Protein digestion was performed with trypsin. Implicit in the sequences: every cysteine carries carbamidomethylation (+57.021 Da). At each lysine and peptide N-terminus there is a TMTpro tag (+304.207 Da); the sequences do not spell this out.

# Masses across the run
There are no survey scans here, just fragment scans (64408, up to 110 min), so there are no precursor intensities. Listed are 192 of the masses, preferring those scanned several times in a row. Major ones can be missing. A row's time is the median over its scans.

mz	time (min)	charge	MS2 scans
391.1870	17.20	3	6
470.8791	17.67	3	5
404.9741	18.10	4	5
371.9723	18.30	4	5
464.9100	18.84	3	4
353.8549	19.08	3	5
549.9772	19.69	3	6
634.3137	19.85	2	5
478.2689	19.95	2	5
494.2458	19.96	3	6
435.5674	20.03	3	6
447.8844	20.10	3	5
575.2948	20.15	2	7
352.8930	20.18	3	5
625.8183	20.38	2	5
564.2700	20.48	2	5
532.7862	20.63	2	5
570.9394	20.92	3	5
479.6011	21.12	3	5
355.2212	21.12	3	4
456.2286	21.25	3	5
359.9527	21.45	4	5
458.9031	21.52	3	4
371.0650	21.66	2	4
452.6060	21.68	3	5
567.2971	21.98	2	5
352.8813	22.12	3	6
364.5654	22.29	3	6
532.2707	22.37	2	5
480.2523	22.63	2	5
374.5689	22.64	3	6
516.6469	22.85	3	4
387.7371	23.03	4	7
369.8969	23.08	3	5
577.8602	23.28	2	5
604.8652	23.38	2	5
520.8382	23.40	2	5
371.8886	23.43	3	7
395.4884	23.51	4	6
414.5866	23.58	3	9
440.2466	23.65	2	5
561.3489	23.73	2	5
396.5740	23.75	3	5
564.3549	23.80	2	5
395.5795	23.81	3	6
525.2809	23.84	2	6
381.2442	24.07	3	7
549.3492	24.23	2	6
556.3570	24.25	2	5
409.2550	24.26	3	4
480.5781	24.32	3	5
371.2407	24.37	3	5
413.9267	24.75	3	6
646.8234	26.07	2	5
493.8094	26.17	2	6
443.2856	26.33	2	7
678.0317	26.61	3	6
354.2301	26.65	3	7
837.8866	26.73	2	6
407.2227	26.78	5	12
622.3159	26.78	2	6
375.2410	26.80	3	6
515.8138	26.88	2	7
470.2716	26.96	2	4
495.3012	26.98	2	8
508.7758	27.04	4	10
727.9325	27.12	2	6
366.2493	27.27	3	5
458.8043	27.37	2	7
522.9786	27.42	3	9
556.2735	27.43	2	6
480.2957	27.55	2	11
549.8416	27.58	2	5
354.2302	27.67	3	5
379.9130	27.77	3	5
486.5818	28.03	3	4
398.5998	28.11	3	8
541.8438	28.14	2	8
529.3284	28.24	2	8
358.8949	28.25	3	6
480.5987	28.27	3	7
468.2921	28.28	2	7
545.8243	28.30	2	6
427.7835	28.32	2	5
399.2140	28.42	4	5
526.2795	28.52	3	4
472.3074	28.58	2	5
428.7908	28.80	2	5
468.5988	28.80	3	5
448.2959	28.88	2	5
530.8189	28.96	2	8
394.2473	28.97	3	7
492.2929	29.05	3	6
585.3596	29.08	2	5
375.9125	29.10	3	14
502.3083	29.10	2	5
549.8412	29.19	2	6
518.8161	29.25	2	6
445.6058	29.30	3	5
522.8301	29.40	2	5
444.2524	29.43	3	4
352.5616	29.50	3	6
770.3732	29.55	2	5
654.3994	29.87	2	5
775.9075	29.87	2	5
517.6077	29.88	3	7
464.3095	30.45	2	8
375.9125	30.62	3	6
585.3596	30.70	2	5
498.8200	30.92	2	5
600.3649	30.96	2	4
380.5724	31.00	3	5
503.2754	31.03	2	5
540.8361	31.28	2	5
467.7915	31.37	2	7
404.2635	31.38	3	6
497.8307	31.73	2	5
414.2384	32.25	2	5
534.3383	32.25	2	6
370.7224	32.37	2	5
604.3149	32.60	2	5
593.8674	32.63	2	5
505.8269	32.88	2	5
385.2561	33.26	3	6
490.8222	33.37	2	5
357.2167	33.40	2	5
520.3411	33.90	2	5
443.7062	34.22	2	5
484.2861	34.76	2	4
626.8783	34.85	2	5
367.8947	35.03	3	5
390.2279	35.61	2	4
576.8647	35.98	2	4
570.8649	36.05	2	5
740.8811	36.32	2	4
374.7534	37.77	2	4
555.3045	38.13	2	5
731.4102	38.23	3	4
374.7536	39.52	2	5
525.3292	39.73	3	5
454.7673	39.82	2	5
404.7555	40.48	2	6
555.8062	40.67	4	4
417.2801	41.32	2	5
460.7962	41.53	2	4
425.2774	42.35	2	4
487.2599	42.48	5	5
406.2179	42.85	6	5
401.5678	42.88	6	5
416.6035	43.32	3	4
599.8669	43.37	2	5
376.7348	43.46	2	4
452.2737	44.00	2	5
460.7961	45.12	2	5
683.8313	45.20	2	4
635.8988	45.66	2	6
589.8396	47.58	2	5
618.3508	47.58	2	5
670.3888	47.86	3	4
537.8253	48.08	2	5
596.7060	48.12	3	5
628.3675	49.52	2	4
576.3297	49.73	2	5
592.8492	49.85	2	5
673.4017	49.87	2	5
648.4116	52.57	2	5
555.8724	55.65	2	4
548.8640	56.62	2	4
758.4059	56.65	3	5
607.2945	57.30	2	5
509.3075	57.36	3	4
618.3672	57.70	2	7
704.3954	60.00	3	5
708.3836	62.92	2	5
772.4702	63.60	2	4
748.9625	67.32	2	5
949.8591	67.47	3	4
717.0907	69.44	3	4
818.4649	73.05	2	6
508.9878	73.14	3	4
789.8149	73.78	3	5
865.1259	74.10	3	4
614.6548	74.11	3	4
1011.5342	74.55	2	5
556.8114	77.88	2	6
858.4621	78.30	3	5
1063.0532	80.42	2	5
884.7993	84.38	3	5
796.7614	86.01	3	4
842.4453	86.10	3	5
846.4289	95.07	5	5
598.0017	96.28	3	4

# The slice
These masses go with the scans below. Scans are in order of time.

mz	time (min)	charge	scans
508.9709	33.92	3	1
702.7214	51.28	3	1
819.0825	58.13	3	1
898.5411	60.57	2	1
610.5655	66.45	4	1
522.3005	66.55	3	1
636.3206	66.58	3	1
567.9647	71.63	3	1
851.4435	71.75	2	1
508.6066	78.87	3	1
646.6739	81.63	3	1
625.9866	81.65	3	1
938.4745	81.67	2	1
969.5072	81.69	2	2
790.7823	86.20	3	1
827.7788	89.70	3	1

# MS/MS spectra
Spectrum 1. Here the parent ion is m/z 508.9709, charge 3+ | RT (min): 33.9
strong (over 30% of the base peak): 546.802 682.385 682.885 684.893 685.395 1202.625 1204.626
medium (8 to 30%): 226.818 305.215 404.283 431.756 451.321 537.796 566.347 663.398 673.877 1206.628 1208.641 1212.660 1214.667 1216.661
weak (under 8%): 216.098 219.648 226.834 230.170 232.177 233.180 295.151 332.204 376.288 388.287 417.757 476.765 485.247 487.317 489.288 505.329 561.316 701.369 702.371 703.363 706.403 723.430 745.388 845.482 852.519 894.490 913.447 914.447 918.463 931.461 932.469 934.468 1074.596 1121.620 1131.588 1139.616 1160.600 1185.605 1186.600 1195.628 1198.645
Best match: VTNSRPDK (confidence 0.99)
Identified fragments: 451.321: y1, 566.347: y2, 663.398: y3, 332.204: y3++, 1121.620: y7, 561.316: y7++, 404.283: b1, 505.329: b2, 706.403: b4, 431.756: b5++, 1074.596: b7, 537.796: b7++, 487.317: b2-H2O, 845.482: b5-NH3, 376.288: a1, 305.215: cleaved tag

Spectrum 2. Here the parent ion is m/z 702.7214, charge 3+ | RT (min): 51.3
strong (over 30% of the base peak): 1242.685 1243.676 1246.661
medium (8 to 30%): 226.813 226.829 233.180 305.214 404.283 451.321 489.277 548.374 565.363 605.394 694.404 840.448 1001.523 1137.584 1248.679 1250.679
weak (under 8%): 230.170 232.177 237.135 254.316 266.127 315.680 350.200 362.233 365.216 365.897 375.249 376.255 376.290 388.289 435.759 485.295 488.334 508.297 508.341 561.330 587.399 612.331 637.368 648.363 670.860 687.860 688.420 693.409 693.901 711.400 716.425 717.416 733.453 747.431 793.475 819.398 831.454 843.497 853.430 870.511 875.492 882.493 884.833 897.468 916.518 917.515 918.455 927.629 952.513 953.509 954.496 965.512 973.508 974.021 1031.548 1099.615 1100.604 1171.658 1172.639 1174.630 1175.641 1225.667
Best match: AGQSVQFDVHQGPK (confidence 0.99)
Identified fragments: 451.321: y1, 548.374: y2, 605.394: y3, 733.453: y4, 870.511: y5, 435.759: y5++, 485.295: y6++, 376.255: b1, 561.330: b3, 648.363: b4, 747.431: b5, 875.492: b6, 1137.584: b8, 716.425: y4-NH3, 305.214: cleaved tag

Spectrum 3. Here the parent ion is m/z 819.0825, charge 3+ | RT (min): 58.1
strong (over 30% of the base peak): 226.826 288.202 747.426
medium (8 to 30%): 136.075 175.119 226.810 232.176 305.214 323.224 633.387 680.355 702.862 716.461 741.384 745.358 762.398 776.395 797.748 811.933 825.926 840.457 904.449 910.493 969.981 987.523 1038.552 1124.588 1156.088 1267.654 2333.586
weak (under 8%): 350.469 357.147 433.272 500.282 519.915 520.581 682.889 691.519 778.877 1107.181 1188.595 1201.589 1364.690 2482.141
Best match: TNLNYQQTHFVM[Oxidation]SAPDIR (confidence 0.99)
Identified fragments: 175.119: y1, 288.202: y2, 500.282: y4, 904.449: y8, 633.387: b3, 747.426: b4, 910.493: b5, 1038.552: b6, 1267.654: b8, 702.862: b9++, 776.395: b10++, 825.926: b11++, 741.384: y7-CH4SO, 840.457: y8-CH4SO, 987.523: y9-CH4SO, 1124.588: y10-CH4SO, 797.748: prec-CH4SO+++, 136.075: Imm-Y, 305.214: cleaved tag

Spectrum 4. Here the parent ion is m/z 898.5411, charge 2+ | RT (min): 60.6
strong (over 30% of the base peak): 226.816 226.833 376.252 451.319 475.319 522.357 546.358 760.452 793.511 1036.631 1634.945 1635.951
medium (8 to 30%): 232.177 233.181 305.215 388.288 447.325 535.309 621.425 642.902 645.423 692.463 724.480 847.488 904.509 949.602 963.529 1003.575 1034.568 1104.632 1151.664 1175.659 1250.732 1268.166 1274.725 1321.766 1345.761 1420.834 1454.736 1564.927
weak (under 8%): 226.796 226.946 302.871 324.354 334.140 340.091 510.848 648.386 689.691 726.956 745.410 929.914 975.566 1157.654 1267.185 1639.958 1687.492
Best match: AVAVDSGVTAVAK (confidence 0.99)
Identified fragments: 451.319: y1, 522.357: y2, 621.425: y3, 692.463: y4, 793.511: y5, 949.602: y7, 1036.631: y8, 1151.664: y9, 1250.732: y10, 1321.766: y11, 1420.834: y12, 376.252: b1, 475.319: b2, 546.358: b3, 645.423: b4, 760.452: b5, 847.488: b6, 904.509: b7, 1003.575: b8, 1104.632: b9, 1175.659: b10, 1274.725: b11, 1345.761: b12, 1157.654: b10-H2O, 447.325: a2, 305.215: cleaved tag

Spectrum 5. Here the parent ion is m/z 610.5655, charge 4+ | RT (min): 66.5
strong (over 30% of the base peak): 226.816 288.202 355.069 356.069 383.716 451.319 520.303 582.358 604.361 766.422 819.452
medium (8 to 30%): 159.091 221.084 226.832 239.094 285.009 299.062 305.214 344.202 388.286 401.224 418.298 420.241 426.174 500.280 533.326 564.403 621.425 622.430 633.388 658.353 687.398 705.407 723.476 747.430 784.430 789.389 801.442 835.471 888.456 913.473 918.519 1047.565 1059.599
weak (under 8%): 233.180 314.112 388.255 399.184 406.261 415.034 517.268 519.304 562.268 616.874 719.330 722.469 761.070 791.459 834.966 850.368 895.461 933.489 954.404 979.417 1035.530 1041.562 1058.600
Against scan 3, this peptide measures about 15.99 Da lighter. Shared peaks include that scan's b3, b4, y2 and y4. Moved by the same mass: scan 3's y8 to 888.456.
Best match: TNLNYQQTHFVMSAPDIR (confidence 0.90)
Identified fragments: 288.202: y2, 500.280: y4, 658.353: y6, 789.389: y7, 888.456: y8, 1035.530: y9, 406.261: b1, 520.303: b2, 633.388: b3, 747.430: b4, 305.214: cleaved tag
Likely also present: DIATNVEWM[Oxidation]K/3 at m/z 611.00, with 451.319: y1, 533.326: b2, 604.361: b3, 705.407: b4, 784.430: y3, 819.452: b5, 913.473: y4, 918.519: b6, 1047.565: b7

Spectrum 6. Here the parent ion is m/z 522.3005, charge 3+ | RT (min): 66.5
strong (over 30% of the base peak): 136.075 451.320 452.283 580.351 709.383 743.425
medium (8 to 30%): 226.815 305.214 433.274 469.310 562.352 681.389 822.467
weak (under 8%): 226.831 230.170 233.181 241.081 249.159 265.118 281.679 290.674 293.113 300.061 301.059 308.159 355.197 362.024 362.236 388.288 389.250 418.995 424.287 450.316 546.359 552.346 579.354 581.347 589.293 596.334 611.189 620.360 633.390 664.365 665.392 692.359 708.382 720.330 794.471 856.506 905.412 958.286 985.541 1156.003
Best match: FQEIYEK (confidence 0.99)
Identified fragments: 451.320: y1, 743.425: y3, 856.506: y4, 452.283: b1, 709.383: b3, 822.467: b4, 562.352: y2-H2O, 281.679: y2-H2O++, 692.359: b3-NH3, 424.287: a1, 552.346: a2, 681.389: a3, 794.471: a4, 265.118: internal YE-CO, 293.113: internal YE, 136.075: Imm-Y, 305.214: cleaved tag

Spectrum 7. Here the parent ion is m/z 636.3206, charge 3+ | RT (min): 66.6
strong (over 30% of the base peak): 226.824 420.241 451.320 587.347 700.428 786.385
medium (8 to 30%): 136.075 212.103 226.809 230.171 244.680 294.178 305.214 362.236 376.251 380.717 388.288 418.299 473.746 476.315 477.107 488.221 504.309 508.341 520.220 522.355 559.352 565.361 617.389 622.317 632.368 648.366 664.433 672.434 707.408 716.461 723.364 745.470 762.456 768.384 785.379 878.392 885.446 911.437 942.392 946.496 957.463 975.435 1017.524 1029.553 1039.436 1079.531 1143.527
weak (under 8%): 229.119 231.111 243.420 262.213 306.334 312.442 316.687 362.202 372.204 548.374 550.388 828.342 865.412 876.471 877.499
Best match: GPQLPAPNMLM[Oxidation]M[Oxidation]DR (confidence 0.45) / GPQLPAPNM[Oxidation]LMM[Oxidation]DR (confidence 0.20) / GPQLPAPNM[Oxidation]LM[Oxidation]MDR (confidence 0.20)
Identified fragments, taking the likeliest candidate: 828.342: y6, 942.392: y7, 1039.436: y8, 520.220: y8++, 362.236: b1, 587.347: b3, 700.428: b4, 975.435: y8-CH4SO, 488.221: y8-CH4SO++, 1143.527: y10-CH4SO, 559.352: a3, 672.434: a4, 305.214: cleaved tag

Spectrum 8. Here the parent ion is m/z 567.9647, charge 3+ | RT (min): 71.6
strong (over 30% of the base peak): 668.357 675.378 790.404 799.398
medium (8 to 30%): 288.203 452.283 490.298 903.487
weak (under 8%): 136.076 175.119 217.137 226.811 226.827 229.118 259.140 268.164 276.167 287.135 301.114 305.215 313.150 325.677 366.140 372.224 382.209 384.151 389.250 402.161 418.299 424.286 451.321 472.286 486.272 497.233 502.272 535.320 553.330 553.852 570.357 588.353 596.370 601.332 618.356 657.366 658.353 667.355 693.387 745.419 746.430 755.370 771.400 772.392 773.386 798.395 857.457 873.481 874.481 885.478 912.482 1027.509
Best match: FTDMIDGQTITR (confidence 0.99)
Identified fragments: 175.119: y1, 276.167: y2, 389.250: y3, 490.298: y4, 618.356: y5, 675.378: y6, 790.404: y7, 903.487: y8, 452.283: b1, 553.330: b2, 668.357: b3, 799.398: b4, 912.482: b5, 1027.509: b6, 259.140: y2-NH3, 372.224: y3-NH3, 472.286: y4-H2O, 601.332: y5-NH3, 657.366: y6-H2O, 658.353: y6-NH3, 772.392: y7-H2O, 773.386: y7-NH3, 885.478: y8-H2O, 535.320: b2-H2O, 424.286: a1, 771.400: a4, 229.118: internal ID, 287.135: internal GQT, 301.114: internal DGQ, 402.161: internal DGQT, 305.215: cleaved tag

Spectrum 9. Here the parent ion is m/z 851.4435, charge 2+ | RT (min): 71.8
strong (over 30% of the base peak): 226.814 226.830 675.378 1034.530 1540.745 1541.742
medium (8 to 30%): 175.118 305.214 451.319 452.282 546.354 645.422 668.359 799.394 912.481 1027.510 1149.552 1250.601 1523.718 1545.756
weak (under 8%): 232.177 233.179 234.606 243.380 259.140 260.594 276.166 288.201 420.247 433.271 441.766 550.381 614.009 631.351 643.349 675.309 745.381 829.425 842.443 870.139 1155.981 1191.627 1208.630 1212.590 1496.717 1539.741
The same neutral mass as scan 8, in a different charge state and at about the same time. Recurring here: that scan's b1, b3, b4, b5, b6, y1, y2 and y6.
Best match: FTDMIDGQTITR (confidence 0.99)
Identified fragments: 175.118: y1, 276.166: y2, 675.378: y6, 1034.530: y9, 1149.552: y10, 1250.601: y11, 452.282: b1, 668.359: b3, 799.394: b4, 912.481: b5, 1027.510: b6, 1212.590: b8, 259.140: y2-NH3, 842.443: prec-H2O++, 305.214: cleaved tag

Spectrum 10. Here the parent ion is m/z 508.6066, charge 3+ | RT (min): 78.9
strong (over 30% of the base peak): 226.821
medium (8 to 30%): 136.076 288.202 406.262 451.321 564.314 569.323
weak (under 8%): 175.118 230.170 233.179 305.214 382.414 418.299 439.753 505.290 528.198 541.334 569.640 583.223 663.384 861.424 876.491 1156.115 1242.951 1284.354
Best match: TYYEVFEIR (confidence 0.99)
Identified fragments: 175.118: y1, 288.202: y2, 564.314: y4, 663.384: y5, 406.262: b1, 569.323: b2, 861.424: b4, 541.334: a2, 136.076: Imm-Y, 305.214: cleaved tag

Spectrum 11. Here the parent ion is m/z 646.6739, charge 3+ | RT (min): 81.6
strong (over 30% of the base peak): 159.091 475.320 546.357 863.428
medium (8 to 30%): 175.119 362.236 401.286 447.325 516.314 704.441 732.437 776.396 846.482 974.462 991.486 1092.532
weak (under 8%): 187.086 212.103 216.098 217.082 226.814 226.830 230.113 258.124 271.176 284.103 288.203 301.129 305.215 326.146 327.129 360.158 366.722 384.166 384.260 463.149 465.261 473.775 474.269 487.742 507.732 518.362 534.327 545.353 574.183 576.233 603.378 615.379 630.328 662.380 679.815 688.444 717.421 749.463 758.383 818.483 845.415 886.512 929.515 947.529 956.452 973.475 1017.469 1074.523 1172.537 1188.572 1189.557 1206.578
Best match: GIAWNTQSEMDLLR (confidence 0.99)
Identified fragments: 175.119: y1, 288.203: y2, 401.286: y3, 516.314: y4, 776.396: y6, 863.428: y7, 991.486: y8, 1092.532: y9, 1206.578: y10, 362.236: b1, 475.320: b2, 546.357: b3, 732.437: b4, 846.482: b5, 947.529: b6, 271.176: y2-NH3, 384.260: y3-NH3, 630.328: y5-NH3, 758.383: y6-H2O, 845.415: y7-H2O, 973.475: y8-H2O, 974.462: y8-NH3, 1074.523: y9-H2O, 1188.572: y10-H2O, 1189.557: y10-NH3, 929.515: b6-H2O, 447.325: a2, 518.362: a3, 704.441: a4, 818.483: a5, 212.103: internal TQ-H2O, 216.098: internal NT, 217.082: internal SE, 230.113: internal TQ, 258.124: internal AW, 301.129: internal WN, 360.158: internal MDL, 463.149: internal SEMD, 159.091: Imm-W, 305.215: cleaved tag

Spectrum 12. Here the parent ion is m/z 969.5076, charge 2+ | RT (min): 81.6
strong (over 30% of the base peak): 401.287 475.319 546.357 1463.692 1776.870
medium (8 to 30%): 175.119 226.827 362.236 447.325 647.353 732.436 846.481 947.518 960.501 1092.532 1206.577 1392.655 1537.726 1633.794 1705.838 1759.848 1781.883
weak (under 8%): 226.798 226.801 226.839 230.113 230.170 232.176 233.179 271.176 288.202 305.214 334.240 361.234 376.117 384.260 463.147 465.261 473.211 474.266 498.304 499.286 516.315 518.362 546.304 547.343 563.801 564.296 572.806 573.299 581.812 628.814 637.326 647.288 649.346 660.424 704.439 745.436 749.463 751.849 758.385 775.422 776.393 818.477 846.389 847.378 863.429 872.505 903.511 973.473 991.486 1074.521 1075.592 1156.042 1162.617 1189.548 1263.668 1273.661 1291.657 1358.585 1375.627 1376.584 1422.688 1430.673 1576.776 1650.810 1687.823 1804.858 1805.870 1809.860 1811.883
The same neutral mass as scan 11, at another charge and at about the same time. Shared peaks include scan 11's y2, y3, y4, y6, y7, y8, y9 and y10.
Best match: GIAWNTQSEMDLLR (confidence 0.99)
Identified fragments: 175.119: y1, 288.202: y2, 401.287: y3, 516.315: y4, 647.353: y5, 776.393: y6, 863.429: y7, 991.486: y8, 1092.532: y9, 1206.577: y10, 1392.655: y11, 1463.692: y12, 1576.776: y13, 362.236: b1, 475.319: b2, 546.357: b3, 732.436: b4, 846.481: b5, 947.518: b6, 1075.592: b7, 1162.617: b8, 1291.657: b9, 1422.688: b10, 1537.726: b11, 1650.810: b12, 271.176: y2-NH3, 384.260: y3-NH3, 498.304: y4-H2O, 499.286: y4-NH3, 758.385: y6-H2O, 973.473: y8-H2O, 1074.521: y9-H2O, 1189.548: y10-NH3, 1375.627: y11-NH3, 1633.794: b12-NH3, 334.240: a1, 447.325: a2, 518.362: a3, 704.439: a4, 818.477: a5, 1263.668: a9, 960.501: prec-H2O++, 230.113: internal TQ, 376.117: internal EMD, 463.147: internal SEMD, 473.211: internal AWNT, 305.214: cleaved tag

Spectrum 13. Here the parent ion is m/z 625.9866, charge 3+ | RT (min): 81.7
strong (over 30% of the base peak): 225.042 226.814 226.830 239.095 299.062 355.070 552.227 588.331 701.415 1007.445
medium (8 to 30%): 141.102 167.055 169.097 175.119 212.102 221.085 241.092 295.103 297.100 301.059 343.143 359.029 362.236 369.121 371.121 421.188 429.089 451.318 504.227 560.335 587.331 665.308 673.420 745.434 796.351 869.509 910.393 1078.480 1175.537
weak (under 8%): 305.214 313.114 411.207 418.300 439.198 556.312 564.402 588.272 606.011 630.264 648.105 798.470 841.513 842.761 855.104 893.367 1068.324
Best match: GPQ[Deamidated]LPAPNMLMMDR (confidence 0.98)
Identified fragments: 175.119: y1, 421.188: y3, 552.227: y4, 665.308: y5, 796.351: y6, 910.393: y7, 1007.445: y8, 504.227: y8++, 1078.480: y9, 1175.537: y10, 588.272: y10++, 362.236: b1, 588.331: b3, 701.415: b4, 798.470: b5, 869.509: b6, 893.367: y7-NH3, 560.335: a3, 673.420: a4, 841.513: a6, 141.102: internal PA-CO, 169.097: internal PA, 212.102: internal PN, 343.143: internal PNM, 305.214: cleaved tag

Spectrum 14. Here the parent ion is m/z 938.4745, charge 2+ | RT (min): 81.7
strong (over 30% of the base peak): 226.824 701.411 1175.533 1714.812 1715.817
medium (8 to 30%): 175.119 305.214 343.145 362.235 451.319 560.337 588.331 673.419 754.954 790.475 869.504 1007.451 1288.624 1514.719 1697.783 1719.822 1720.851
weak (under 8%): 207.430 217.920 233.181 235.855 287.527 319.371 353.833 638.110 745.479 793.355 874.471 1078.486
Same neutral mass as scan 13, at another charge and at about the same time. Recurring here: that scan's b1, b3, b4, b6, y1, y8, y9 and y10.
Best match: GPQ[Deamidated]LPAPNMLMMDR (confidence 0.90)
Identified fragments: 175.119: y1, 1007.451: y8, 1078.486: y9, 1175.533: y10, 1288.624: y11, 1514.719: y13, 362.235: b1, 588.331: b3, 701.411: b4, 869.504: b6, 560.337: a3, 673.419: a4, 343.145: internal PNM, 305.214: cleaved tag

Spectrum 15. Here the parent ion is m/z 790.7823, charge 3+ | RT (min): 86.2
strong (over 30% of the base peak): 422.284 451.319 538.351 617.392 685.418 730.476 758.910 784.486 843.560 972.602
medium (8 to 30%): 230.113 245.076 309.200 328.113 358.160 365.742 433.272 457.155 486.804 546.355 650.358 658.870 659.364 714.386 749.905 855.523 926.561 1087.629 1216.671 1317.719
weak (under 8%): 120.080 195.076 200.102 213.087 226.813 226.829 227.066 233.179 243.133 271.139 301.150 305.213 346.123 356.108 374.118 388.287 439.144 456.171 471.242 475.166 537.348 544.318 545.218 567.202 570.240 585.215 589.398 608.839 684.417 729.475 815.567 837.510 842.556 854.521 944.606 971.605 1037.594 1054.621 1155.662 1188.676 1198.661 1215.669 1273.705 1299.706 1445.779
Best match: QIALELTEREFADPK picked at isotope +2 (confidence 0.30) / QIALLETEREFADPK picked at isotope +2 (confidence 0.20)
Identified fragments, taking the likeliest candidate: 451.319: y1, 433.272: b1, 546.355: b2, 617.392: b3, 730.476: b4, 972.602: b6, 589.398: a3, 944.606: a6, 120.080: Imm-F, 305.213: cleaved tag

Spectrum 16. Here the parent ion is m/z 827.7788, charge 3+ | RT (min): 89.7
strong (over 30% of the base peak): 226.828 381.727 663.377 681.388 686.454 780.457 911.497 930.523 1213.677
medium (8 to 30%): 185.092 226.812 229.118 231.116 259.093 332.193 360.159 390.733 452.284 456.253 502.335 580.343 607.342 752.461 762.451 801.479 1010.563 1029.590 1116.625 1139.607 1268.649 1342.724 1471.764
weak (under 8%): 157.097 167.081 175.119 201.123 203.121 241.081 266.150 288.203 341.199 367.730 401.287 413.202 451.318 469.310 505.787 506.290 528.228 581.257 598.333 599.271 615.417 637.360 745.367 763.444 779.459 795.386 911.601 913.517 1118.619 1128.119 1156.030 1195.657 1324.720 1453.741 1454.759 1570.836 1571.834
Best match: FQTVMVEEPSVEDAITILR (confidence 0.99)
Identified fragments: 175.119: y1, 288.203: y2, 401.287: y3, 502.335: y4, 615.417: y5, 686.454: y6, 801.479: y7, 930.523: y8, 1029.590: y9, 1116.625: y10, 1213.677: y11, 607.342: y11++, 1342.724: y12, 1471.764: y13, 1570.836: y14, 452.284: b1, 580.343: b2, 681.388: b3, 780.457: b4, 911.497: b5, 1010.563: b6, 1139.607: b7, 1268.649: b8, 506.290: y9-H2O++, 1195.657: y11-H2O, 598.333: y11-H2O++, 1324.720: y12-H2O, 1453.741: y13-H2O, 663.377: b3-H2O, 762.451: b4-H2O, 752.461: a4, 157.097: internal PS-CO, 167.081: internal PS-H2O, 185.092: internal PS, 201.123: internal TV, 203.121: internal VM-CO, 229.118: internal VE, 231.116: internal VM, 241.081: internal EE-H2O, 259.093: internal EE, 360.159: internal MVE, 413.202: internal EPSV, 528.228: internal PSVED, 1571.834: y14 13C

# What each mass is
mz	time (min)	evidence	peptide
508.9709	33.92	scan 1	VTNSRPDK
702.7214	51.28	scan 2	AGQSVQFDVHQGPK
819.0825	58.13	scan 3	TNLNYQQTHFVM[Oxidation]SAPDIR
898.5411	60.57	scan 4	AVAVDSGVTAVAK
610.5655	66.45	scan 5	TNLNYQQTHFVMSAPDIR
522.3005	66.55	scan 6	FQEIYEK
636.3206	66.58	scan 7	GPQLPAPNMLM[Oxidation]M[Oxidation]DR (site uncertain)
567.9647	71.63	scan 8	FTDMIDGQTITR
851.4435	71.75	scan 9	FTDMIDGQTITR
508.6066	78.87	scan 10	TYYEVFEIR
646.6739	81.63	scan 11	GIAWNTQSEMDLLR
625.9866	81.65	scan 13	GPQ[Deamidated]LPAPNMLMMDR
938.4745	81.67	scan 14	GPQ[Deamidated]LPAPNMLMMDR
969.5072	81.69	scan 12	GIAWNTQSEMDLLR
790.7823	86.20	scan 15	QIALELTEREFADPK picked at isotope +2 (only a guess)
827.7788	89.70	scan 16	FQTVMVEEPSVEDAITILR